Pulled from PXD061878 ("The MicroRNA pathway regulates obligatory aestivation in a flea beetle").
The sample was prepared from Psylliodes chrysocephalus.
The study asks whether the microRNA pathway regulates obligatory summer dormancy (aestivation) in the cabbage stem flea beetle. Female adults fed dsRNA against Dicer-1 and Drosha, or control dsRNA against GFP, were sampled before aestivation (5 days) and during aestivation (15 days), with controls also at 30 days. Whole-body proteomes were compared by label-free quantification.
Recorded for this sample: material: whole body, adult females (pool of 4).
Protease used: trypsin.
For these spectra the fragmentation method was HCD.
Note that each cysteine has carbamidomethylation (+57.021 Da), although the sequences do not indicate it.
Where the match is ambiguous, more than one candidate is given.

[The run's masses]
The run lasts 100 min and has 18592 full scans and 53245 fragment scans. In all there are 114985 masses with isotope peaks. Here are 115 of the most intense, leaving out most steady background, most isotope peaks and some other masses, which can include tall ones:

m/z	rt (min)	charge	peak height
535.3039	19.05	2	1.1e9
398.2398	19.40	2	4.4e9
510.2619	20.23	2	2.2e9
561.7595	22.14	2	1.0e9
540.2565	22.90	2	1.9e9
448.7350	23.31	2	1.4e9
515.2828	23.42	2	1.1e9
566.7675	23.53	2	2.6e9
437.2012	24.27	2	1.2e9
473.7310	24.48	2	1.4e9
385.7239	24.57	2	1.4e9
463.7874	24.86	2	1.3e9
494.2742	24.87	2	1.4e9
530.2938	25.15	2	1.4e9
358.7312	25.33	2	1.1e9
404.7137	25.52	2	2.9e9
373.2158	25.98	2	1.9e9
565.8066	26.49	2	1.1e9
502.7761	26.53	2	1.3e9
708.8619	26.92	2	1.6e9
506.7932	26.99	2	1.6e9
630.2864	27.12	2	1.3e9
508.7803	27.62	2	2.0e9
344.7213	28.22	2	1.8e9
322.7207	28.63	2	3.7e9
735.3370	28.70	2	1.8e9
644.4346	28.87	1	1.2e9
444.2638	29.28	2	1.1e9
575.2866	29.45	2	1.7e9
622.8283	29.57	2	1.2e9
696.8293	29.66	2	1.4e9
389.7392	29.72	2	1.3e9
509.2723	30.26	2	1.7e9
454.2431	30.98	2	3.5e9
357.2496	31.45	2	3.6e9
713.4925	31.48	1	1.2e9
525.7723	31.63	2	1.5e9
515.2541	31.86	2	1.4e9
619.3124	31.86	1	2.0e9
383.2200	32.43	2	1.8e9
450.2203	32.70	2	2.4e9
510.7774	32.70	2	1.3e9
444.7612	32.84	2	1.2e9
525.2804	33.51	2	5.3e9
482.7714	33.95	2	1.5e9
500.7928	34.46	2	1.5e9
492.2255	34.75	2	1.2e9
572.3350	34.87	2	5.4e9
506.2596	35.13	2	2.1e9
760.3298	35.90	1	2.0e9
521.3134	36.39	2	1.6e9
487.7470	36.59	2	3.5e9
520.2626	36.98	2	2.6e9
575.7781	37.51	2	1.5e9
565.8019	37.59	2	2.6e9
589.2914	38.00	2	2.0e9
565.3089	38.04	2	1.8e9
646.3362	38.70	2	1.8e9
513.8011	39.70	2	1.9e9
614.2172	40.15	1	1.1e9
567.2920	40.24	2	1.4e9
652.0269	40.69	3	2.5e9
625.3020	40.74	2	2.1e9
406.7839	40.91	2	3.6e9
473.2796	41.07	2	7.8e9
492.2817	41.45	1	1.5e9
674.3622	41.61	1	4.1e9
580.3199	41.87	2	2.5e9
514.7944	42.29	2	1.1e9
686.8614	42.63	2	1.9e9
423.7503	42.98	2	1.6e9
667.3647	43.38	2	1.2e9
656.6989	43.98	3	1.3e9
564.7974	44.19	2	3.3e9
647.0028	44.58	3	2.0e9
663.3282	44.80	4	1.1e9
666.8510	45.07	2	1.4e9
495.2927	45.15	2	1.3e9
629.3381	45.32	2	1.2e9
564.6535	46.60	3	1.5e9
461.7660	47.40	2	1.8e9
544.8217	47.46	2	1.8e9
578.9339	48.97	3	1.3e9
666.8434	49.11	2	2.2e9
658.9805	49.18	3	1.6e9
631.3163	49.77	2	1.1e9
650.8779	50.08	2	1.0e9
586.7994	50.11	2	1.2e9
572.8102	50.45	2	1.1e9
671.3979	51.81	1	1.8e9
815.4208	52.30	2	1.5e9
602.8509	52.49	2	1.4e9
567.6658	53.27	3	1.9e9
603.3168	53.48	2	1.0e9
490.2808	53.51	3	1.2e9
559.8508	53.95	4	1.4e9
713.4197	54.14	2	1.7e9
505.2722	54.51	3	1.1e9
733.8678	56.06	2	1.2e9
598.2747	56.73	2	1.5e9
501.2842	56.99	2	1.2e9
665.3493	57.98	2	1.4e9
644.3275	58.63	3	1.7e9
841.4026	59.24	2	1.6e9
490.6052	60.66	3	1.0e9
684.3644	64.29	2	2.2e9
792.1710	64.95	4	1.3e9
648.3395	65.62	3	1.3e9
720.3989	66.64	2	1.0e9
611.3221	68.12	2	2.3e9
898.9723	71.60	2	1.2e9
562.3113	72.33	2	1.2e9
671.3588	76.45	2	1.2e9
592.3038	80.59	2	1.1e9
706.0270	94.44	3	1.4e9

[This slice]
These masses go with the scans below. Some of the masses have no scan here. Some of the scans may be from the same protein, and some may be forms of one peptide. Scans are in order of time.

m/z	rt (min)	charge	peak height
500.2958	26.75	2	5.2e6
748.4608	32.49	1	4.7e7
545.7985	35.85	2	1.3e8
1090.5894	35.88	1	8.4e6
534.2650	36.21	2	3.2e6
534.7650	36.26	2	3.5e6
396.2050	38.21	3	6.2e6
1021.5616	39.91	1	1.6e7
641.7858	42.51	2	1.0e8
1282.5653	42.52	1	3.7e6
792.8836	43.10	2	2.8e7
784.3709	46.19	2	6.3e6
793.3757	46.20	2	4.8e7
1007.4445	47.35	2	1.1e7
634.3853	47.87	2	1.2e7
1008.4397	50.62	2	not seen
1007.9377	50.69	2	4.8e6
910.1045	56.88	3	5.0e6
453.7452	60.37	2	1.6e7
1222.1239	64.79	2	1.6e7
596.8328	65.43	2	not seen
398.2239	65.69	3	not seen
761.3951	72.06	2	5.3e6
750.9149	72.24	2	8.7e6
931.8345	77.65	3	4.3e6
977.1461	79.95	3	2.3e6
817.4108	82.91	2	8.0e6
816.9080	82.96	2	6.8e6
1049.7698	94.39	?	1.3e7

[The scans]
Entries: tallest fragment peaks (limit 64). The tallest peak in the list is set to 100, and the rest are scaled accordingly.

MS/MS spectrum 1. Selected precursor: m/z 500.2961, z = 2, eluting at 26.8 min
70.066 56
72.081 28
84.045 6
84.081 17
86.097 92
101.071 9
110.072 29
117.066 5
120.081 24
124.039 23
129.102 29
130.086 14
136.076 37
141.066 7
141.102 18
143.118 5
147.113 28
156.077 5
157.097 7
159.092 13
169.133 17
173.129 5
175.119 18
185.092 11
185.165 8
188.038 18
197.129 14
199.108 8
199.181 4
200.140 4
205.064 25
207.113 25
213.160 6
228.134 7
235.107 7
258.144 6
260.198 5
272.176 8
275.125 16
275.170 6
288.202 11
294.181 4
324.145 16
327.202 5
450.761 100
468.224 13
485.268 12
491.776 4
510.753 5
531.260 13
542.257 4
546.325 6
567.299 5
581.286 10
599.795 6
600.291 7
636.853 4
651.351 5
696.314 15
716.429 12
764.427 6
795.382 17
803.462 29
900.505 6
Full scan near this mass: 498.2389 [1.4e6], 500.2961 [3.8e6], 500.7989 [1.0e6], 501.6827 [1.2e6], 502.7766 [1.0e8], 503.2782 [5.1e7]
Leading candidate: VPSGLSALQK, 99%
Interpreted peaks:
m/z 70.066: immonium P
m/z 72.081: immonium V
m/z 84.045: immonium Q-NH3
m/z 84.081: immonium K-NH3
m/z 86.097: immonium L/I
m/z 101.071: immonium Q
m/z 129.102: y1-H2O
m/z 130.086: y1-NH3
m/z 147.113: y1
m/z 157.097: int. PS-CO
m/z 169.133: a2
m/z 185.092: int. PS
m/z 197.129: b2
m/z 258.144: y2-NH3
m/z 275.170: y2
m/z 450.761: y9++
m/z 546.325: y5
m/z 716.429: y7
m/z 803.462: y8

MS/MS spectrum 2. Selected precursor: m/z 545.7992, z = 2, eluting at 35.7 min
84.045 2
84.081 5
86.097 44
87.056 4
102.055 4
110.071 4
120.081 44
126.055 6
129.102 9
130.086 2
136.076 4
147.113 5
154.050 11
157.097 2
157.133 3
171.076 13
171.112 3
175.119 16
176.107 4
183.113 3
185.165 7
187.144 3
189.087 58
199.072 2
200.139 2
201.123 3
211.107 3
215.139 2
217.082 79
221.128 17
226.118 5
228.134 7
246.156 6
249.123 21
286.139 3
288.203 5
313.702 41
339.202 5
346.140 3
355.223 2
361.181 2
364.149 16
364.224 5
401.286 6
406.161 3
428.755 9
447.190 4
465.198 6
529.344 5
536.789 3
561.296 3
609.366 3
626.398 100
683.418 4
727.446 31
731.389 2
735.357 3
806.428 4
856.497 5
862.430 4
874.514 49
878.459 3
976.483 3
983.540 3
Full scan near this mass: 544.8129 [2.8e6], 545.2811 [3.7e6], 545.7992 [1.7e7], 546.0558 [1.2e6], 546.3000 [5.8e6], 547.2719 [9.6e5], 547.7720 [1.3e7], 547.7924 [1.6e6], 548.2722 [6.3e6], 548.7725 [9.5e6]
Leading candidate: SEFTPQIIR, 99%
Interpreted peaks:
m/z 84.045: immonium E-H2O
m/z 86.097: immonium L/I
m/z 102.055: immonium E
m/z 120.081: immonium F
m/z 175.119: y1
m/z 189.087: a2
m/z 199.072: b2-H2O
m/z 217.082: b2
m/z 221.128: int. FT-CO
m/z 226.118: int. PQ
m/z 249.123: int. FT
m/z 288.203: y2
m/z 313.702: y5++
m/z 339.202: int. PQI
m/z 346.140: b3-H2O
m/z 355.223: y6-H2O++
m/z 364.149: b3
m/z 364.224: y6++
m/z 401.286: y3
m/z 428.755: y7-H2O++
m/z 447.190: b4-H2O
m/z 465.198: b4
m/z 529.344: y4
m/z 536.789: prec-H2O++
m/z 609.366: y5-NH3
m/z 626.398: y5
m/z 727.446: y6
m/z 856.497: y7-H2O
m/z 874.514: y7

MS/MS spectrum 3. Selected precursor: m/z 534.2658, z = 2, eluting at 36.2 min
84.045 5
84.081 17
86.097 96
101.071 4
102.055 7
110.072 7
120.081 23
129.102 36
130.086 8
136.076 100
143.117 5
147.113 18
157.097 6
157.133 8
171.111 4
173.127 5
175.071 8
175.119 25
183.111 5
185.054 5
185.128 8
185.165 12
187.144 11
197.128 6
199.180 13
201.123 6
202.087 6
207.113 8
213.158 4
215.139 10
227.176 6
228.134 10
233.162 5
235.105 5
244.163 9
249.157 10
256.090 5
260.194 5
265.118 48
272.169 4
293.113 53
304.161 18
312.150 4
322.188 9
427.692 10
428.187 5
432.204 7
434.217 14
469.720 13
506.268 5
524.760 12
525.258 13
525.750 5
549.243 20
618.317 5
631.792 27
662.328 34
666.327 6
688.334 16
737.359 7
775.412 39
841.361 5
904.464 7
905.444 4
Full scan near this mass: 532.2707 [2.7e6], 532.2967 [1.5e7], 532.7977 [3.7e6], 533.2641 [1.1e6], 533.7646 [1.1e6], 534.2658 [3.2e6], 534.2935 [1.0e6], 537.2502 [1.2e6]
Leading candidate: YEILDCVR, 99%
Interpreted peaks:
m/z 84.045: immonium E-H2O
m/z 86.097: immonium L/I
m/z 102.055: immonium E
m/z 136.076: immonium Y
m/z 175.119: y1
m/z 199.180: int. IL-CO
m/z 227.176: int. IL
m/z 265.118: a2
m/z 293.113: b2
m/z 434.217: y3
m/z 525.258: prec-H2O++
m/z 525.750: prec-NH3++
m/z 549.243: y4
m/z 662.328: y5
m/z 775.412: y6

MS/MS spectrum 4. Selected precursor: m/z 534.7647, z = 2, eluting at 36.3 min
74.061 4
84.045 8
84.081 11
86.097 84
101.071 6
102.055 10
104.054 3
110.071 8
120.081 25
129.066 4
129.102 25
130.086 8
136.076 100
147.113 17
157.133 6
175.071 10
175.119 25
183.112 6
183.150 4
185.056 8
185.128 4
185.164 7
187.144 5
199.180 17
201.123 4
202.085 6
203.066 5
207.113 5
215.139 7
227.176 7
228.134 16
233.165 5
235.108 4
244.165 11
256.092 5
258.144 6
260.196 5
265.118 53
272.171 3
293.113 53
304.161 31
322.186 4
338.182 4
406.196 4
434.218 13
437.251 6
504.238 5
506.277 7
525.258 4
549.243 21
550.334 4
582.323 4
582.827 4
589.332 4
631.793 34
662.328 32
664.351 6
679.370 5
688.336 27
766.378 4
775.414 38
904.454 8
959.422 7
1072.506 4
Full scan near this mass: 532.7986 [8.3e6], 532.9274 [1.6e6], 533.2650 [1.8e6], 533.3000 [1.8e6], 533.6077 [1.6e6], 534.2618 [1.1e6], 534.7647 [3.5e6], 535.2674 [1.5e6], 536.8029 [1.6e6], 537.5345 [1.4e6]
Leading candidate: YEILDCVR at M+1, 99%
Interpreted peaks:
m/z 84.045: immonium E-H2O
m/z 86.097: immonium L/I
m/z 102.055: immonium E
m/z 136.076: immonium Y
m/z 175.119: y1
m/z 199.180: int. IL-CO
m/z 227.176: int. IL
m/z 265.118: a2
m/z 293.113: b2
m/z 406.196: b3
m/z 434.218: y3
m/z 525.258: prec-H2O++
m/z 549.243: y4
m/z 662.328: y5
m/z 775.414: y6
m/z 904.454: y7

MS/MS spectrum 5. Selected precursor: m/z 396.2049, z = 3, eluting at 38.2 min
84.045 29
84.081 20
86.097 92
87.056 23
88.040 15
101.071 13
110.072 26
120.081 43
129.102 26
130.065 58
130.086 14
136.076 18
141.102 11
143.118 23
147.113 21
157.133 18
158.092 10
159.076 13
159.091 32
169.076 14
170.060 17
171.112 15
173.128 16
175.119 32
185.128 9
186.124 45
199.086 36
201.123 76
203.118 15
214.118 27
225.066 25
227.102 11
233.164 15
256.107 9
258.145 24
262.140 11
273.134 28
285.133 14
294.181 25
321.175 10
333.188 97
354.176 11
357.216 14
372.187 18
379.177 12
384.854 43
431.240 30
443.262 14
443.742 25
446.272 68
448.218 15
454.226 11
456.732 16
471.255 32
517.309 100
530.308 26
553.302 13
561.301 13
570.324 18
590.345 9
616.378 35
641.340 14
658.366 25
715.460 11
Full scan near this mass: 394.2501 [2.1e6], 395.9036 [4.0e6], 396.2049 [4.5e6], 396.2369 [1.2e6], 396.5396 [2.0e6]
Leading candidate: NWDIQVHFK, 99%
Interpreted peaks:
m/z 84.045: immonium Q-NH3
m/z 84.081: immonium K-NH3
m/z 86.097: immonium L/I
m/z 87.056: a1
m/z 88.040: immonium D
m/z 101.071: immonium Q
m/z 110.072: immonium H
m/z 120.081: immonium F
m/z 129.102: y1-H2O
m/z 130.086: y1-NH3
m/z 147.113: y1
m/z 159.091: immonium W
m/z 273.134: a2
m/z 294.181: y2
m/z 321.175: y5-NH3++
m/z 431.240: y3
m/z 443.742: y7++
m/z 530.308: y4
m/z 641.340: y5-NH3
m/z 658.366: y5

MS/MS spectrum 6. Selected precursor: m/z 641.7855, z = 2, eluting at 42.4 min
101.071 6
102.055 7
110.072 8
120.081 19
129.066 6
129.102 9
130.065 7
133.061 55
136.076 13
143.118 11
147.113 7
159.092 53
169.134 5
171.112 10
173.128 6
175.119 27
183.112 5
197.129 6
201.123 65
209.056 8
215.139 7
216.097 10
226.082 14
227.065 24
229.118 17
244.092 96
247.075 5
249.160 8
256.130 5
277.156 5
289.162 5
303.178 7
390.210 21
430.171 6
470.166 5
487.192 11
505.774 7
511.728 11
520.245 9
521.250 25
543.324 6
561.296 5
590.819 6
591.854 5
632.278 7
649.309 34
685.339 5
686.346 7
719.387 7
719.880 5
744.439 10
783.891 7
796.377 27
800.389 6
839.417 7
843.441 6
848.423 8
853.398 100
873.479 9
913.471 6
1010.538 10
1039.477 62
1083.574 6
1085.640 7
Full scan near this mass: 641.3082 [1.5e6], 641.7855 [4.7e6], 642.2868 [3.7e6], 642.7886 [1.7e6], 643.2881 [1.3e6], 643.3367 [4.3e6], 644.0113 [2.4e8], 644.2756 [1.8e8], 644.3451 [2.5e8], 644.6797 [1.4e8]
Leading candidate: DQWGFQMSQR, 99%
Interpreted peaks:
m/z 101.071: immonium Q
m/z 120.081: immonium F
m/z 159.092: immonium W
m/z 175.119: y1
m/z 216.097: a2
m/z 226.082: b2-H2O
m/z 227.065: b2-NH3
m/z 244.092: b2
m/z 303.178: y2
m/z 390.210: y3
m/z 430.171: b3
m/z 470.166: b4-NH3
m/z 487.192: b4
m/z 511.728: y8-NH3++
m/z 520.245: y8++
m/z 521.250: y4
m/z 632.278: y5-NH3
m/z 649.309: y5
m/z 796.377: y6
m/z 853.398: y7
m/z 1039.477: y8

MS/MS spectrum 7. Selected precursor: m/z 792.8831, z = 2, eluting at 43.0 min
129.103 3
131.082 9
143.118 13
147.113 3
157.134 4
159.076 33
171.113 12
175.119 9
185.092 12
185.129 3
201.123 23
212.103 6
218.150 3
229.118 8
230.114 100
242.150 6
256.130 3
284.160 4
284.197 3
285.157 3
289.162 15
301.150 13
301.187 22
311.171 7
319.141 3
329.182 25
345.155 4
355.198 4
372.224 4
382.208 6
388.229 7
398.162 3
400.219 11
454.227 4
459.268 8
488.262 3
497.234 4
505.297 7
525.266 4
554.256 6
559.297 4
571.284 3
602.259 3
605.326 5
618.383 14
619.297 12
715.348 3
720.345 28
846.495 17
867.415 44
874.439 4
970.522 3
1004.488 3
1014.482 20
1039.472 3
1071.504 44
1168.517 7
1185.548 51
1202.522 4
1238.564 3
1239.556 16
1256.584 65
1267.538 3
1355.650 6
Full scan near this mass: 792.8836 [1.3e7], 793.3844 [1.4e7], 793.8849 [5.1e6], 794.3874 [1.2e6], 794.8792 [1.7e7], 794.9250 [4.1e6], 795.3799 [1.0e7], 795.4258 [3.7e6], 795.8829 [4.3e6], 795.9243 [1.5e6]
Leading candidate: SAAVANGFFTCAVNR, 99%
Interpreted peaks:
m/z 131.082: a2
m/z 143.118: int. AV-CO
m/z 159.076: b2
m/z 171.113: int. AV
m/z 175.119: y1
m/z 212.103: b3-H2O
m/z 230.114: b3
m/z 242.150: int. AAV
m/z 285.157: int. VAN
m/z 289.162: y2
m/z 301.187: a4
m/z 311.171: b4-H2O
m/z 319.141: int. NGF
m/z 329.182: b4
m/z 372.224: a5
m/z 382.208: b5-H2O
m/z 388.229: y3
m/z 400.219: b5
m/z 459.268: y4
m/z 497.234: b6-NH3
m/z 554.256: b7-NH3
m/z 571.284: b7
m/z 619.297: y5
m/z 720.345: y6
m/z 867.415: y7
m/z 1014.482: y8
m/z 1071.504: y9
m/z 1168.517: y10-NH3
m/z 1185.548: y10
m/z 1238.564: y11-H2O
m/z 1239.556: y11-NH3
m/z 1256.584: y11
m/z 1355.650: y12

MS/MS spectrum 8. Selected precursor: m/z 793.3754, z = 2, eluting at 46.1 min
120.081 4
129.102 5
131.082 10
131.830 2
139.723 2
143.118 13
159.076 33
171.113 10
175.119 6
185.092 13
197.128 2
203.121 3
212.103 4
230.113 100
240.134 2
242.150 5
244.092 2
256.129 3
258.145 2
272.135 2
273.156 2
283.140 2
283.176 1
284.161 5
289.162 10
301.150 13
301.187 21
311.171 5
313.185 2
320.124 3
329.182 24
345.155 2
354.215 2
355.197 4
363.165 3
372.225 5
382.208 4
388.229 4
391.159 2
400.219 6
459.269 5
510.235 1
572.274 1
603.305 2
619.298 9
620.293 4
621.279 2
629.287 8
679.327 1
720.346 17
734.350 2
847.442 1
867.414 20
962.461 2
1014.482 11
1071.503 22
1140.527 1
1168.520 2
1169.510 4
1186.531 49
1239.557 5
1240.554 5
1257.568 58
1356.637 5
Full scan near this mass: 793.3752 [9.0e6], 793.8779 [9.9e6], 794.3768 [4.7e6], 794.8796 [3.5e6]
Relative to scan 7, the neutral mass is about 0.98 Da heavier. Recurring here: scan 7's y2, y3, y4, y5, y6, y7, y8 and y9. Shifted by that mass: scan 7's y10 to 1186.531, y11 to 1257.568, y12 to 1356.637.
Leading candidate: SAAVAN[Deamidated]GFFTCAVNR, 99%
Interpreted peaks:
m/z 120.081: immonium F
m/z 131.082: a2
m/z 143.118: int. AV-CO
m/z 159.076: b2
m/z 171.113: int. AV
m/z 175.119: y1
m/z 212.103: b3-H2O
m/z 230.113: b3
m/z 242.150: int. AAV
m/z 244.092: int. AN[Deamidated]G
m/z 272.135: y2-NH3
m/z 289.162: y2
m/z 301.187: a4
m/z 311.171: b4-H2O
m/z 313.185: int. AAVA
m/z 320.124: int. N[Deamidated]GF
m/z 329.182: b4
m/z 372.225: a5
m/z 382.208: b5-H2O
m/z 388.229: y3
m/z 391.159: int. AN[Deamidated]GF
m/z 400.219: b5
m/z 459.269: y4
m/z 619.298: y5
m/z 629.287: y11++
m/z 720.346: y6
m/z 867.414: y7
m/z 1014.482: y8
m/z 1071.503: y9
m/z 1168.520: y10-H2O
m/z 1169.510: y10-NH3
m/z 1186.531: y10
m/z 1239.557: y11-H2O
m/z 1240.554: y11-H2O M+1
m/z 1257.568: y11
m/z 1356.637: y12

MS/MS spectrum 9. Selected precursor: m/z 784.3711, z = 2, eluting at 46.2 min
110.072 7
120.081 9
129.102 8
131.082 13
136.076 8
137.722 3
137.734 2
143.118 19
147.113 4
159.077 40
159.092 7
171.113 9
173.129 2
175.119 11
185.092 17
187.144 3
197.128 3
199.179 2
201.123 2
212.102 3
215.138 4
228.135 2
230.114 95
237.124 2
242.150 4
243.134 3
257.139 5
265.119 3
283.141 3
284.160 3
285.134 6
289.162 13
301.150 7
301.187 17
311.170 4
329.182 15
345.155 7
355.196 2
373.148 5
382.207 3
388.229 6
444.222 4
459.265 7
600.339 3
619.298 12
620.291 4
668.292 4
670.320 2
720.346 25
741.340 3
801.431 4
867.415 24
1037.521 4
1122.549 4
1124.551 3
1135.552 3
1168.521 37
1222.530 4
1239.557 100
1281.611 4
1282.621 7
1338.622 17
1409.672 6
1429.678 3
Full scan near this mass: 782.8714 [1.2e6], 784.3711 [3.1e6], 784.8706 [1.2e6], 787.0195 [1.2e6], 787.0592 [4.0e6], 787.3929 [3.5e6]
Relative to scan 7, this peptide measures about 17.02 Da lighter. Recurring here: scan 7's b4, y1, y2, y3, y4, y5, y6 and y7. Shifted by that mass: scan 7's y10 to 1168.521, y11 to 1239.557, y12 to 1338.622.
Leading candidate: SAAVAN[Ammonia-loss]GFFTCAVNR, 70%
Interpreted peaks:
m/z 120.081: immonium F
m/z 131.082: a2
m/z 143.118: int. AV-CO
m/z 159.077: b2
m/z 171.113: int. AV
m/z 175.119: y1
m/z 212.102: b3-H2O
m/z 230.114: b3
m/z 242.150: int. AAV
m/z 289.162: y2
m/z 301.187: a4
m/z 311.170: b4-H2O
m/z 329.182: b4
m/z 373.148: int. AN[Ammonia-loss]GF
m/z 382.207: b5-H2O
m/z 388.229: y3
m/z 459.265: y4
m/z 619.298: y5
m/z 720.346: y6
m/z 867.415: y7
m/z 1168.521: y10
m/z 1222.530: y11-NH3
m/z 1239.557: y11
m/z 1338.622: y12
m/z 1409.672: y13

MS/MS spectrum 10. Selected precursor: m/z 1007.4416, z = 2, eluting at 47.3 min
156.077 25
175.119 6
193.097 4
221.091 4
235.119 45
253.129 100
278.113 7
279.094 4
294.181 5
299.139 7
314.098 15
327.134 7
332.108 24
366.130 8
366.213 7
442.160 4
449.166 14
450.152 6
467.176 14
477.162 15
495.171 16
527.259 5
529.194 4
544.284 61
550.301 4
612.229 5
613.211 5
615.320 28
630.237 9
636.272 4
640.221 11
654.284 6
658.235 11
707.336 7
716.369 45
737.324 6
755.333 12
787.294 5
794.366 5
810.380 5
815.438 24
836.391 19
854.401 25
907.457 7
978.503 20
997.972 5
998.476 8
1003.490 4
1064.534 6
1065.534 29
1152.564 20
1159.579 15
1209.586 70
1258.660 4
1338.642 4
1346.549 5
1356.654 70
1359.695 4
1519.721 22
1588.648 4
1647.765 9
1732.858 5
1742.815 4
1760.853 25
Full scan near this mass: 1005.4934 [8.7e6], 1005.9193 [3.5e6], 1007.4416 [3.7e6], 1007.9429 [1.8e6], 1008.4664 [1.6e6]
Leading candidate: ESDYYFGSSYVTAPNGTR, 99%
Interpreted peaks:
m/z 175.119: y1
m/z 299.139: int. YY-CO
m/z 314.098: b3-H2O
m/z 327.134: int. YY
m/z 332.108: b3
m/z 366.130: int. SDY
m/z 442.160: int. DYY
m/z 467.176: a4
m/z 477.162: b4-H2O
m/z 495.171: b4
m/z 527.259: y5-NH3
m/z 529.194: int. SDYY
m/z 544.284: y5
m/z 615.320: y6
m/z 630.237: a5
m/z 640.221: b5-H2O
m/z 658.235: b5
m/z 716.369: y7
m/z 787.294: b6-H2O
m/z 815.438: y8
m/z 978.503: y9
m/z 1065.534: y10
m/z 1152.564: y11
m/z 1209.586: y12
m/z 1338.642: y13-H2O
m/z 1356.654: y13
m/z 1519.721: y14

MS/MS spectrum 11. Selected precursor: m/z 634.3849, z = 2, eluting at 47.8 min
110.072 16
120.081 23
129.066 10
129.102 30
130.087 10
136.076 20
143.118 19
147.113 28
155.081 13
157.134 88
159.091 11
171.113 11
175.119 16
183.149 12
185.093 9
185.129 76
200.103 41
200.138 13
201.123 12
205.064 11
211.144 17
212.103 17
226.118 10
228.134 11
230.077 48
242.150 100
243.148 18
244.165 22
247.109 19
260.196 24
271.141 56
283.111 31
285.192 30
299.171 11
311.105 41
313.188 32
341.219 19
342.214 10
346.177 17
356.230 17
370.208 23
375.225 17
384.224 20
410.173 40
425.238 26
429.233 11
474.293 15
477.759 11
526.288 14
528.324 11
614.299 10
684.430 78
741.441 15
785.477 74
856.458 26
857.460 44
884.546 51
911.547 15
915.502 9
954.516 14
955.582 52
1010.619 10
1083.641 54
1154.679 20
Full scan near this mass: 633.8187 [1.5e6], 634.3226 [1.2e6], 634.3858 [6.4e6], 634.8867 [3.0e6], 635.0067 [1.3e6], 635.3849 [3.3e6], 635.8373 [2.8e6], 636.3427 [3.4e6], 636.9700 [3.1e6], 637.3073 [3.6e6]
Leading candidate: IAGAAVTPIVDLK, 99%
Interpreted peaks:
m/z 129.066: int. AG
m/z 129.102: y1-H2O
m/z 130.087: y1-NH3
m/z 143.118: int. AV-CO
m/z 147.113: y1
m/z 157.134: a2
m/z 171.113: int. AV
m/z 183.149: int. PI-CO
m/z 185.129: b2
m/z 200.103: int. AGA
m/z 201.123: int. VT
m/z 211.144: int. PI
m/z 242.150: b3
m/z 260.196: y2
m/z 271.141: int. AGAA
m/z 285.192: a4
m/z 299.171: int. GAAV
m/z 313.188: b4
m/z 356.230: a5
m/z 375.225: y3
m/z 384.224: b5
m/z 425.238: int. PIVD
m/z 474.293: y4
m/z 684.430: y6
m/z 785.477: y7
m/z 884.546: y8
m/z 955.582: y9
m/z 1083.641: y11
m/z 1154.679: y12

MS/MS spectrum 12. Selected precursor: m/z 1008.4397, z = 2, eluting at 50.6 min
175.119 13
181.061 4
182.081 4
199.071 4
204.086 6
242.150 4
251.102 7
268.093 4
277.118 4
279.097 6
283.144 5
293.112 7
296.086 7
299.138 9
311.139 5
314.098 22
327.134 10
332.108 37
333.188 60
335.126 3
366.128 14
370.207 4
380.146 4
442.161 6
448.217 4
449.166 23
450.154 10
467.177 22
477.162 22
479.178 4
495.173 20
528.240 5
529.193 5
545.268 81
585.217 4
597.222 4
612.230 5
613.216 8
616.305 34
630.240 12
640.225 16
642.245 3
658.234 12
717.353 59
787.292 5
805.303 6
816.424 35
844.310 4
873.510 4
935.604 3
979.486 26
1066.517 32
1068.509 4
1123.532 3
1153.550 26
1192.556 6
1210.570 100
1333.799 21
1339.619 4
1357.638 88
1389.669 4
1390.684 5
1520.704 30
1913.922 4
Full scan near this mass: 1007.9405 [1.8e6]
Leading candidate: ESDYYFGSSYVTAPN[Deamidated]GTR at M+1, 80%
Interpreted peaks:
m/z 175.119: y1
m/z 199.071: b2-H2O
m/z 251.102: int. SY
m/z 279.097: int. DY
m/z 283.144: int. YF-CO
m/z 299.138: int. YY-CO
m/z 311.139: int. YF
m/z 314.098: b3-H2O
m/z 327.134: int. YY
m/z 332.108: b3
m/z 333.188: y3
m/z 366.128: int. SDY
m/z 442.161: int. DYY
m/z 448.217: y4
m/z 467.177: a4
m/z 477.162: b4-H2O
m/z 495.173: b4
m/z 528.240: y5-NH3
m/z 529.193: int. SDYY
m/z 545.268: y5
m/z 616.305: y6
m/z 630.240: a5
m/z 640.225: b5-H2O
m/z 658.234: b5
m/z 717.353: y7
m/z 787.292: b6-H2O
m/z 805.303: b6
m/z 816.424: y8
m/z 844.310: b7-H2O
m/z 979.486: y9
m/z 1066.517: y10
m/z 1153.550: y11
m/z 1192.556: y12-H2O
m/z 1210.570: y12
m/z 1339.619: y13-H2O
m/z 1357.638: y13
m/z 1520.704: y14

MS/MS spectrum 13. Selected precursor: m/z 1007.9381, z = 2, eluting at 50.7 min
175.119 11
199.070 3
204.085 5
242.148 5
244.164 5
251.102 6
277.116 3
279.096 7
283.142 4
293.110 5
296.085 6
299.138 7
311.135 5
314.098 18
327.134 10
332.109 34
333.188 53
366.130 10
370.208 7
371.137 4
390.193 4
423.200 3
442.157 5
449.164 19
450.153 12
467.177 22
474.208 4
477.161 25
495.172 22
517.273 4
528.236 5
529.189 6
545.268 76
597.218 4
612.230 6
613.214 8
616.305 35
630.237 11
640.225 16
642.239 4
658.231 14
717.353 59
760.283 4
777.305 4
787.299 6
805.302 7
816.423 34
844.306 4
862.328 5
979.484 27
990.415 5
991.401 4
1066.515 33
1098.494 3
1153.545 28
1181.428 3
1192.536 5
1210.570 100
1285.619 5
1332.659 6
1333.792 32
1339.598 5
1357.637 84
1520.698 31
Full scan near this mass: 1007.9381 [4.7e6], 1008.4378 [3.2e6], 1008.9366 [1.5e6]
Compared with scan 10, this peptide measures about 0.99 Da heavier. Recurring here: that scan's b3, b4, b5 and y1. Shifted by that mass: that scan's y5 to 545.268, y6 to 616.305, y7 to 717.353, y8 to 816.423, y9 to 979.484.
Leading candidate: ESDYYFGSSYVTAPN[Deamidated]GTR, 98%
Interpreted peaks:
m/z 175.119: y1
m/z 199.070: b2-H2O
m/z 251.102: int. SY
m/z 279.096: int. DY
m/z 299.138: int. YY-CO
m/z 314.098: b3-H2O
m/z 327.134: int. YY
m/z 332.109: b3
m/z 333.188: y3
m/z 366.130: int. SDY
m/z 442.157: int. DYY
m/z 467.177: a4
m/z 477.161: b4-H2O
m/z 495.172: b4
m/z 528.236: y5-NH3
m/z 529.189: int. SDYY
m/z 545.268: y5
m/z 616.305: y6
m/z 630.237: a5
m/z 640.225: b5-H2O
m/z 658.231: b5
m/z 717.353: y7
m/z 777.305: a6
m/z 787.299: b6-H2O
m/z 805.302: b6
m/z 816.423: y8
m/z 862.328: b7
m/z 979.484: y9
m/z 1066.515: y10
m/z 1153.545: y11
m/z 1210.570: y12
m/z 1357.637: y13
m/z 1520.698: y14

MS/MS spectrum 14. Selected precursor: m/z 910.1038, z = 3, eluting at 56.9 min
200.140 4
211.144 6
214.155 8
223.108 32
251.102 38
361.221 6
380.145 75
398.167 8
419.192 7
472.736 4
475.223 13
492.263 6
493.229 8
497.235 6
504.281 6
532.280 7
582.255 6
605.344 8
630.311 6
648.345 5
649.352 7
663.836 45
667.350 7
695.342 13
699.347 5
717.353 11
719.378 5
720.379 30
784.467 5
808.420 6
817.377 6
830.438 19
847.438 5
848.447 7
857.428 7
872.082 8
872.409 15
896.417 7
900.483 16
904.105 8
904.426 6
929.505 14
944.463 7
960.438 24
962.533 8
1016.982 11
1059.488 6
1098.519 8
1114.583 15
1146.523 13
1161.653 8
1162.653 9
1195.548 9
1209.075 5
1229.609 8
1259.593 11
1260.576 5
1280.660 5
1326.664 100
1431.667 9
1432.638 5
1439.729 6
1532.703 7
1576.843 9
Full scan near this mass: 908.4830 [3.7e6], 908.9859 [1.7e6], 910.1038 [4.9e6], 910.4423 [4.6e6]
Leading candidate: LPTGYYIGASATTGDLSDSHDIMSVR at M+1, 99%
Interpreted peaks:
m/z 211.144: b2
m/z 361.221: y3
m/z 419.192: int. PTGY
m/z 472.736: y8++
m/z 492.263: y4
m/z 504.281: a5
m/z 532.280: b5
m/z 582.255: int. PTGYY
m/z 605.344: y5
m/z 630.311: y11++
m/z 667.350: a6
m/z 695.342: b6
m/z 720.379: y6
m/z 808.420: b7
m/z 817.377: y15++
m/z 847.438: b8-H2O
m/z 848.447: b8-H2O M+1
m/z 857.428: y7
m/z 872.082: y25+++
m/z 872.409: y25+++ M+1
m/z 896.417: y17++
m/z 904.105: prec-NH3+++
m/z 944.463: y8
m/z 960.438: y19++
m/z 1016.982: y20++
m/z 1059.488: y9
m/z 1098.519: y21++
m/z 1146.523: y10
m/z 1259.593: y11
m/z 1431.667: y13
m/z 1532.703: y14

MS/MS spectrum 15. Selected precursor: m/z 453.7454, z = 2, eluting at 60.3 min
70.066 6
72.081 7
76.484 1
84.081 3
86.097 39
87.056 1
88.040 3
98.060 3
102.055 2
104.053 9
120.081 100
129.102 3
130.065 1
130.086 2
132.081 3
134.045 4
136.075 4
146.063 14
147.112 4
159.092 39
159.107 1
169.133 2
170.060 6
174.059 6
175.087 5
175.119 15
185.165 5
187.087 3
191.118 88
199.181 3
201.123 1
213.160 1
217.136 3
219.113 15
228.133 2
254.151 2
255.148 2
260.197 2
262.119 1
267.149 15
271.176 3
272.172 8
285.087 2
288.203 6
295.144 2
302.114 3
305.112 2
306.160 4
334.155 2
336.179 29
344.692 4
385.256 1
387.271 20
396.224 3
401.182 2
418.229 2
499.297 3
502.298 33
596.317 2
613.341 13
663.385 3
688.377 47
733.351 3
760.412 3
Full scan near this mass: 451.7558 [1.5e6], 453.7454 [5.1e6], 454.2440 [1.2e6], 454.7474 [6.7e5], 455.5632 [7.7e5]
Leading candidate: AFWDVLR, 99%
Interpreted peaks:
m/z 72.081: immonium V
m/z 86.097: immonium L/I
m/z 88.040: immonium D
m/z 120.081: immonium F
m/z 159.092: immonium W
m/z 175.119: y1
m/z 185.165: int. VL-CO
m/z 191.118: a2
m/z 213.160: int. VL
m/z 219.113: b2
m/z 271.176: y2-NH3
m/z 288.203: y2
m/z 302.114: int. WD
m/z 306.160: int. FW-CO
m/z 334.155: int. FW
m/z 336.179: y5-NH3++
m/z 344.692: y5++
m/z 387.271: y3
m/z 401.182: int. WDV
m/z 418.229: y6++
m/z 502.298: y4
m/z 688.377: y5

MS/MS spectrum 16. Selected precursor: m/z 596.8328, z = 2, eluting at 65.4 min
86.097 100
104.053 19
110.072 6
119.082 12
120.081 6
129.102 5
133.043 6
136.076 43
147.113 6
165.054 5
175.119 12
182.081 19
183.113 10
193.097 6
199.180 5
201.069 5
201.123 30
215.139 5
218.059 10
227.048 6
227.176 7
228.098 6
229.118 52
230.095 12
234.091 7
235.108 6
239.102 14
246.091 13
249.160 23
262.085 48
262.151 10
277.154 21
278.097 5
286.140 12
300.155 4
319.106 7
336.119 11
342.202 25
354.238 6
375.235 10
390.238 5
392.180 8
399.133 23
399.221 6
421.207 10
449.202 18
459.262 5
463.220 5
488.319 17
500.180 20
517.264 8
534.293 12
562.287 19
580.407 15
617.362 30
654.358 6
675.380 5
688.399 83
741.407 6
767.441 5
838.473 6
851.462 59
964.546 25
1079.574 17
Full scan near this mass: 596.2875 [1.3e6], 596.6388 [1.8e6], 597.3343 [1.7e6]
Leading candidate: LDLYAELLSR, 99%
Interpreted peaks:
m/z 86.097: immonium L/I
m/z 136.076: immonium Y
m/z 175.119: y1
m/z 199.180: int. LL-CO
m/z 201.123: a2
m/z 227.176: int. LL
m/z 229.118: b2
m/z 235.108: int. YA
m/z 249.160: int. LY-CO
m/z 262.151: y2
m/z 277.154: int. LY
m/z 342.202: b3
m/z 375.235: y3
m/z 392.180: int. DLY
m/z 463.220: int. DLYA
m/z 488.319: y4
m/z 617.362: y5
m/z 688.399: y6
m/z 851.462: y7
m/z 964.546: y8
m/z 1079.574: y9

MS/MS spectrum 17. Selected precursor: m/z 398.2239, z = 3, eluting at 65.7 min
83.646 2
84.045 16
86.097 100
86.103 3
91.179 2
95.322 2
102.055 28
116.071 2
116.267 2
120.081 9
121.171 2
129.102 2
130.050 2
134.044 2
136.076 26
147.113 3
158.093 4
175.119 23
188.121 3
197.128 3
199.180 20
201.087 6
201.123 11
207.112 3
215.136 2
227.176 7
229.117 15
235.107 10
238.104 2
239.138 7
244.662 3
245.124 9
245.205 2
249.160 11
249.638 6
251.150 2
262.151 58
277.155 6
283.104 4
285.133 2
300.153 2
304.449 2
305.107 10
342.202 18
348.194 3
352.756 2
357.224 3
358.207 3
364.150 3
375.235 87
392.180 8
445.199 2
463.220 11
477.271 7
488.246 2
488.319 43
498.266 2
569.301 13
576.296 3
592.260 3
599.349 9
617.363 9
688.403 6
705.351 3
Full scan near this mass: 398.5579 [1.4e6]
Same neutral mass as scan 16, at another charge and at about the same time. Recurring here: scan 16's b2, b3, y1, y2, y3, y4, y5 and y6.
Leading candidate: LDLYAELLSR, 99%
Interpreted peaks:
m/z 84.045: immonium E-H2O
m/z 86.097: immonium L/I
m/z 102.055: immonium E
m/z 136.076: immonium Y
m/z 158.093: y1-NH3
m/z 175.119: y1
m/z 188.121: y3++
m/z 199.180: int. LL-CO
m/z 201.087: int. AE
m/z 201.123: a2
m/z 207.112: int. YA-CO
m/z 227.176: int. LL
m/z 229.117: b2
m/z 235.107: int. YA
m/z 244.662: y4++
m/z 245.124: y2-NH3
m/z 249.160: int. LY-CO
m/z 262.151: y2
m/z 277.155: int. LY
m/z 342.202: b3
m/z 348.194: int. LYA
m/z 357.224: y3-H2O
m/z 358.207: y3-NH3
m/z 364.150: int. YAE
m/z 375.235: y3
m/z 392.180: int. DLY
m/z 463.220: int. DLYA
m/z 488.319: y4
m/z 576.296: b5
m/z 599.349: y5-H2O
m/z 617.363: y5
m/z 688.403: y6
m/z 705.351: b6

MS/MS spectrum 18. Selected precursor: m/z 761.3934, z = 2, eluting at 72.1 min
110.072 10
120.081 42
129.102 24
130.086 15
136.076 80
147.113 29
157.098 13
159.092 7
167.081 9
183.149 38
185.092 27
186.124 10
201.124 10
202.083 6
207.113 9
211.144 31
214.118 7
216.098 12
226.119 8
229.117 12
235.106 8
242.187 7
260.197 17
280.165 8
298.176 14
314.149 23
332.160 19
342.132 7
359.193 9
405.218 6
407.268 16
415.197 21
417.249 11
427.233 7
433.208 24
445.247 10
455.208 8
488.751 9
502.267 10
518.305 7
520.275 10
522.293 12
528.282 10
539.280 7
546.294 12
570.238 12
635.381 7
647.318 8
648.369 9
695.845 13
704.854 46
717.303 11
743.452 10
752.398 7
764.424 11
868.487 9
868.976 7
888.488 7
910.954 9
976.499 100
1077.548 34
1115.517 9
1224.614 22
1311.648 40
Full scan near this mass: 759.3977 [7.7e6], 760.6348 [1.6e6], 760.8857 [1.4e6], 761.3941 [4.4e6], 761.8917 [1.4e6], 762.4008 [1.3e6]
Leading candidate: LPSFTPDEIDFIK, 99%
Interpreted peaks:
m/z 120.081: immonium F
m/z 129.102: y1-H2O
m/z 130.086: y1-NH3
m/z 147.113: y1
m/z 157.098: int. PS-CO
m/z 167.081: int. PS-H2O
m/z 183.149: a2
m/z 185.092: int. PS
m/z 201.124: int. ID-CO
m/z 207.113: int. SF-CO
m/z 211.144: b2
m/z 229.117: int. ID
m/z 235.106: int. SF
m/z 242.187: y2-H2O
m/z 260.197: y2
m/z 280.165: b3-H2O
m/z 298.176: b3
m/z 314.149: int. PSF-H2O
m/z 332.160: int. PSF
m/z 342.132: int. PDE
m/z 407.268: y3
m/z 417.249: a4
m/z 427.233: b4-H2O
m/z 433.208: int. PSFT
m/z 445.247: b4
m/z 488.751: y8++
m/z 522.293: y4
m/z 528.282: b5-H2O
m/z 539.280: y9++
m/z 546.294: b5
m/z 570.238: int. PDEID
m/z 635.381: y5
m/z 647.318: y11-H2O++
m/z 695.845: y12-H2O++
m/z 704.854: y12++
m/z 752.398: prec-H2O++
m/z 764.424: y6
m/z 976.499: y8
m/z 1077.548: y9
m/z 1115.517: b10
m/z 1224.614: y10
m/z 1311.648: y11

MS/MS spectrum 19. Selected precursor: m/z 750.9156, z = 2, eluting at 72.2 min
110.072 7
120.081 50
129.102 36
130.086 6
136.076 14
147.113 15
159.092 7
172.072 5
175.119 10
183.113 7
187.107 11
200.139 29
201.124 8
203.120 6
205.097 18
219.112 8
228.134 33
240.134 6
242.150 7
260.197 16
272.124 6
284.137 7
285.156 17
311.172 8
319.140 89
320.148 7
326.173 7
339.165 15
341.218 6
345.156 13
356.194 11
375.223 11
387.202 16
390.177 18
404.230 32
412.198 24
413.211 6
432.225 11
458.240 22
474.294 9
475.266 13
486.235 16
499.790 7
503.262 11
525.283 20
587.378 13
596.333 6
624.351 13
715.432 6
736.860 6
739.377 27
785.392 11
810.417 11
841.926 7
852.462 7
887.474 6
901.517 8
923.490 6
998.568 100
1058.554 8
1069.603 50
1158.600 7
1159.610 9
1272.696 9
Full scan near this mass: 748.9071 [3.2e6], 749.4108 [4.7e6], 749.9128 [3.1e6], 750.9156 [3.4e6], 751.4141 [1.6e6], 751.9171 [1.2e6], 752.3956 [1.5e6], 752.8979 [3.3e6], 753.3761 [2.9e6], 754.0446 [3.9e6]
Leading candidate: FGNIAPWQLVDIK, 99%
Interpreted peaks:
m/z 120.081: immonium F
m/z 129.102: y1-H2O
m/z 130.086: y1-NH3
m/z 147.113: y1
m/z 159.092: immonium W
m/z 172.072: int. GN
m/z 200.139: int. NI-CO
m/z 205.097: b2
m/z 228.134: int. NI
m/z 242.150: int. QL
m/z 260.197: y2
m/z 284.137: int. PW
m/z 285.156: int. GNI
m/z 319.140: b3
m/z 341.218: int. QLV
m/z 356.194: int. GNIA
m/z 375.223: y3
m/z 404.230: a4
m/z 412.198: int. PWQ
m/z 432.225: b4
m/z 474.294: y4
m/z 475.266: a5
m/z 486.235: b5-NH3
m/z 499.790: y8++
m/z 503.262: b5
m/z 525.283: int. PWQL
m/z 587.378: y5
m/z 624.351: int. PWQLV
m/z 715.432: y6
m/z 739.377: int. PWQLVD
m/z 901.517: y7
m/z 998.568: y8
m/z 1069.603: y9

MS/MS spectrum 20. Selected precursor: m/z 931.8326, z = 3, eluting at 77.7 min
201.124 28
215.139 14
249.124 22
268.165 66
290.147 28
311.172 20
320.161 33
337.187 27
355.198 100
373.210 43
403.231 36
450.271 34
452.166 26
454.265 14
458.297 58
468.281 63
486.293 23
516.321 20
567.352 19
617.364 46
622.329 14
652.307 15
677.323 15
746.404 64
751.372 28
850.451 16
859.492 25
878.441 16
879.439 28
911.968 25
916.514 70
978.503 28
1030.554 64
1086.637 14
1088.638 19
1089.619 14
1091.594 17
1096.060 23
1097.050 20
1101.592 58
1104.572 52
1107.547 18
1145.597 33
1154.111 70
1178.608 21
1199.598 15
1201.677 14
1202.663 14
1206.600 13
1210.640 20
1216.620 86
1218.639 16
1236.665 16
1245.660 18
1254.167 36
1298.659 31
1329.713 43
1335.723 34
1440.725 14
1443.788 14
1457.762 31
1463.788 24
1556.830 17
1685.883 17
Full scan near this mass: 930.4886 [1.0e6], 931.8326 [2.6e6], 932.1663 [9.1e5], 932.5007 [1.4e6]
Leading candidate: ATISIVGNTLHEVQIDANGLETIIDR at M+1, 99%
Interpreted peaks:
m/z 201.124: int. IS
m/z 215.139: int. TI
m/z 268.165: b3-H2O
m/z 290.147: y2
m/z 355.198: b4-H2O
m/z 373.210: b4
m/z 403.231: y3
m/z 458.297: a5
m/z 468.281: b5-H2O
m/z 486.293: b5
m/z 516.321: y4
m/z 567.352: b6-H2O
m/z 617.364: y5
m/z 746.404: y6
m/z 859.492: y7
m/z 911.968: y16++
m/z 916.514: y8
m/z 1030.554: y9
m/z 1089.619: b11-H2O
m/z 1096.060: y20-NH3++
m/z 1101.592: y10
m/z 1104.572: y20++
m/z 1145.597: y21-NH3++
m/z 1154.111: y21++
m/z 1199.598: y11-NH3
m/z 1210.640: y22++
m/z 1216.620: y11
m/z 1218.639: b12-H2O
m/z 1236.665: b12
m/z 1245.660: y23-NH3++
m/z 1254.167: y23++
m/z 1329.713: y12
m/z 1335.723: b13
m/z 1440.725: y13-NH3
m/z 1457.762: y13
m/z 1463.788: b14
m/z 1556.830: y14
m/z 1685.883: y15

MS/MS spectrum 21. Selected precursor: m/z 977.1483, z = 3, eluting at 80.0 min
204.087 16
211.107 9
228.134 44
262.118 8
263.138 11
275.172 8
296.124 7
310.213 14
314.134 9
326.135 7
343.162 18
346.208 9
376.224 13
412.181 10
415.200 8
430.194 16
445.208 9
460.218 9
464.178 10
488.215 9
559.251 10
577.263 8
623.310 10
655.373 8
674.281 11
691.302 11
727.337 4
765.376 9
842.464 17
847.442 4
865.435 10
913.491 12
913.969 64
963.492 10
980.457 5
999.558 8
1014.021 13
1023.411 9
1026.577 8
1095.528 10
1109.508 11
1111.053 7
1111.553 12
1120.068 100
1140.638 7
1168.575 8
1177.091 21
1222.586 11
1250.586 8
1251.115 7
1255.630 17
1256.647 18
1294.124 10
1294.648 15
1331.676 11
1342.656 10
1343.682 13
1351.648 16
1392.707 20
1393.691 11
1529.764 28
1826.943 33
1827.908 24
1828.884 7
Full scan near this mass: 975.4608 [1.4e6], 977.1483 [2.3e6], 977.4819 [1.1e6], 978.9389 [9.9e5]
Leading candidate: NLDSFNPDTVPTVHGLIEDIENYAQK, 99%
Interpreted peaks:
m/z 211.107: b2-NH3
m/z 228.134: b2
m/z 262.118: int. FN
m/z 275.172: y2
m/z 296.124: int. PDT-H2O
m/z 314.134: int. PDT
m/z 326.135: b3-NH3
m/z 343.162: b3
m/z 346.208: y3
m/z 412.181: b4-H2O
m/z 430.194: b4
m/z 464.178: int. DSFN
m/z 559.251: b5-H2O
m/z 577.263: b5
m/z 623.310: y5
m/z 674.281: b6-NH3
m/z 691.302: b6
m/z 765.376: y13++
m/z 847.442: y7-H2O
m/z 865.435: y7
m/z 913.969: y16++
m/z 963.492: y17++
m/z 980.457: y8
m/z 1014.021: y18++
m/z 1109.508: y9
m/z 1111.053: y20-H2O++
m/z 1111.553: y20-NH3++
m/z 1120.068: y20++
m/z 1168.575: y21-NH3++
m/z 1177.091: y21++
m/z 1222.586: y10
m/z 1294.124: y23++
m/z 1342.656: y24-H2O++
m/z 1351.648: y24++
m/z 1392.707: y12
m/z 1529.764: y13
m/z 1826.943: y16

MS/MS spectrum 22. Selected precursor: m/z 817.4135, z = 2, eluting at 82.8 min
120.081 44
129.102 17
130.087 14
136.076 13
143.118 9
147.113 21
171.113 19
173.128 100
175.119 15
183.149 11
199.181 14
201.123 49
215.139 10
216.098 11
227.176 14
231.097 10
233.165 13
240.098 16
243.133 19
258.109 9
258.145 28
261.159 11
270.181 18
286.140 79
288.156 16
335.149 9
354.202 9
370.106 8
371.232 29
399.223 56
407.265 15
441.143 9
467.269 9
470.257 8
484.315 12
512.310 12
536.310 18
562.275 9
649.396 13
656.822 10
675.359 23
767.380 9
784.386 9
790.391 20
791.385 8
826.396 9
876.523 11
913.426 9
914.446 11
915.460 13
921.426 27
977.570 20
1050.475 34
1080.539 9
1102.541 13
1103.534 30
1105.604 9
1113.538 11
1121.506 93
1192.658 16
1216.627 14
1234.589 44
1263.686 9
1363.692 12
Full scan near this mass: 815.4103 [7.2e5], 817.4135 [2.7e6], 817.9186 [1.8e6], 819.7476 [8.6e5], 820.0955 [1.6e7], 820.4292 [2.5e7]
Leading candidate: N[Deamidated]GLLIAEMDLNLCR at M+1, 90%
Interpreted peaks:
m/z 175.119: y1
m/z 258.145: a3
m/z 286.140: b3
m/z 335.149: y2
m/z 399.223: b4
m/z 484.315: a5
m/z 512.310: b5
m/z 562.275: y4
m/z 675.359: y5
m/z 790.391: y6
m/z 826.396: b8-NH3
m/z 921.426: y7
m/z 1050.475: y8
m/z 1121.506: y9
m/z 1234.589: y10

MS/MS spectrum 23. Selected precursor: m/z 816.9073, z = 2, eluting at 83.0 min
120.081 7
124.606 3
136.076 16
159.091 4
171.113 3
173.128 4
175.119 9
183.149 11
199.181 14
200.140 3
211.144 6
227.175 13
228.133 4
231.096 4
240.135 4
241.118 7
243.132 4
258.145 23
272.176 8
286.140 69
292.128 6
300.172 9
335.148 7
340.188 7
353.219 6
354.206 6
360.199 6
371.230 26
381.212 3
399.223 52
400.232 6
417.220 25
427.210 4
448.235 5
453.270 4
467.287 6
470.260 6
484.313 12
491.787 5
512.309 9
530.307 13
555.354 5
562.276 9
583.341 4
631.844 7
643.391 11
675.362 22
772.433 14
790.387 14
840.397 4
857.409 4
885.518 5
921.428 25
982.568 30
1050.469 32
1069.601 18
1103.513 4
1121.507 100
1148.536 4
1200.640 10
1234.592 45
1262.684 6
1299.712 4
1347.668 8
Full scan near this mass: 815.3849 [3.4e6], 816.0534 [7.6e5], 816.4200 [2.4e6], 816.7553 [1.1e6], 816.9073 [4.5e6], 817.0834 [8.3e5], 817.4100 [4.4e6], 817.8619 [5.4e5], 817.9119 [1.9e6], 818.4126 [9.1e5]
Leading candidate: N[Deamidated]GLLIAEMDLNLCR, 98%
Interpreted peaks:
m/z 171.113: int. GL
m/z 175.119: y1
m/z 199.181: int. LL-CO
m/z 200.140: int. LN-CO
m/z 227.175: int. LL
m/z 228.133: int. LN
m/z 258.145: a3
m/z 286.140: b3
m/z 335.148: y2
m/z 371.230: a4
m/z 381.212: b4-H2O
m/z 399.223: b4
m/z 448.235: y3
m/z 484.313: a5
m/z 512.309: b5
m/z 555.354: a6
m/z 562.276: y4
m/z 583.341: b6
m/z 675.362: y5
m/z 790.387: y6
m/z 921.428: y7
m/z 1050.469: y8
m/z 1121.507: y9
m/z 1234.592: y10
m/z 1347.668: y11

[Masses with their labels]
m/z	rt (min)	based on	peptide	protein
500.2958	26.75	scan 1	VPSGLSALQK	T-complex protein 11-like protein 1 (A0A9P0CZ73)
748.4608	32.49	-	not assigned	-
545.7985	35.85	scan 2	SEFTPQIIR	Beta-ureidopropionase (A0A9P0G6J3)
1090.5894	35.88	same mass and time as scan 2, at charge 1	SEFTPQIIR	Beta-ureidopropionase (A0A9P0G6J3)
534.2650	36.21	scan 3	YEILDCVR	Armadillo segment polarity protein (A0A9P0D6V0)
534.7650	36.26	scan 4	YEILDCVR at M+1	Armadillo segment polarity protein (A0A9P0D6V0)
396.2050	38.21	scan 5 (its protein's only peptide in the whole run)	NWDIQVHFK	L-type lectin-like domain-containing protein (A0A9P0D757) (rests on one peptide)
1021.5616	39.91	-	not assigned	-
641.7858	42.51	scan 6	DQWGFQMSQR	Beta-ureidopropionase (A0A9P0G6J3)
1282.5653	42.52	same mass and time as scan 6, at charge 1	DQWGFQMSQR	Beta-ureidopropionase (A0A9P0G6J3)
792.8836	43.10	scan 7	SAAVANGFFTCAVNR	Beta-ureidopropionase (A0A9P0G6J3)
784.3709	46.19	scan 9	SAAVAN[Ammonia-loss]GFFTCAVNR (uncertain)	Beta-ureidopropionase (A0A9P0G6J3), if the peptide is right
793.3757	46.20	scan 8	SAAVAN[Deamidated]GFFTCAVNR	Beta-ureidopropionase (A0A9P0G6J3)
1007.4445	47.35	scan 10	ESDYYFGSSYVTAPNGTR	Beta-ureidopropionase (A0A9P0G6J3)
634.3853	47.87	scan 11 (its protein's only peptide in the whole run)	IAGAAVTPIVDLK	Cytosolic fatty-acid binding proteins domain-containing protein (A0A9P0CDS8) (rests on one peptide)
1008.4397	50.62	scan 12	ESDYYFGSSYVTAPN[Deamidated]GTR at M+1 (uncertain)	Beta-ureidopropionase (A0A9P0G6J3), if the peptide is right
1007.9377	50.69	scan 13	ESDYYFGSSYVTAPN[Deamidated]GTR	Beta-ureidopropionase (A0A9P0G6J3)
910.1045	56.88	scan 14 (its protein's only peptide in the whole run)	LPTGYYIGASATTGDLSDSHDIMSVR at M+1	L-type lectin-like domain-containing protein (A0A9P0D757) (rests on one peptide)
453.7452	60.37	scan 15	AFWDVLR	T-complex protein 11-like protein 1 (A0A9P0CZ73)
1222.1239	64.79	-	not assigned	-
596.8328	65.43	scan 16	LDLYAELLSR	Beta-ureidopropionase (A0A9P0G6J3)
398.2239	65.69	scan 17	LDLYAELLSR	Beta-ureidopropionase (A0A9P0G6J3)
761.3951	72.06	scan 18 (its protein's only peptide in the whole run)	LPSFTPDEIDFIK	beta-glucosidase (A0A9P0GAK0) (rests on one peptide)
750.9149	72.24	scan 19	FGNIAPWQLVDIK	Armadillo segment polarity protein (A0A9P0D6V0)
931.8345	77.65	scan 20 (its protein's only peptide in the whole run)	ATISIVGNTLHEVQIDANGLETIIDR at M+1	Cytosolic fatty-acid binding proteins domain-containing protein (A0A9P0CDS8) (rests on one peptide)
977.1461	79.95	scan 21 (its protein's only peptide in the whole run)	NLDSFNPDTVPTVHGLIEDIENYAQK	DNA primase (A0A9P0CS01) (rests on one peptide)
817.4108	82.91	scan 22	N[Deamidated]GLLIAEMDLNLCR at M+1	Beta-ureidopropionase (A0A9P0G6J3)
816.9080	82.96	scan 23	N[Deamidated]GLLIAEMDLNLCR	Beta-ureidopropionase (A0A9P0G6J3)
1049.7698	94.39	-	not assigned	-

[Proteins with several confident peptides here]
- Scans 1 and 15: 2 peptides of T-complex protein 11-like protein 1 (PSYICH_LOCUS10984, A0A9P0CZ73). These scans cover residues 113-119 and 455-464 of its 500 residues.
- Scans 2, 6, 7, 8, 10, 13, 16, 17, 22 and 23: 6 peptides of Beta-ureidopropionase (PSYICH_LOCUS4799, A0A9P0G6J3). These scans cover residues 273-287, 308-325, 334-347, 351-370 and 374-382 of its 385 residues. Scans 9 and 12 may belong here too.
- Scans 3, 4 and 19: 2 peptides of Armadillo segment polarity protein (PSYICH_LOCUS15230, A0A9P0D6V0). These scans cover residues 434-454 of its 1778 residues.
- Scans 5 and 14: 2 peptides of L-type lectin-like domain-containing protein (PSYICH_LOCUS15110, A0A9P0D757). These scans cover residues 87-95 and 223-248 of its 371 residues.
- Scans 11 and 20: 2 peptides of Cytosolic fatty-acid binding proteins domain-containing protein (PSYICH_LOCUS830, A0A9P0CDS8). These scans cover residues 33-45 and 84-109 of its 136 residues.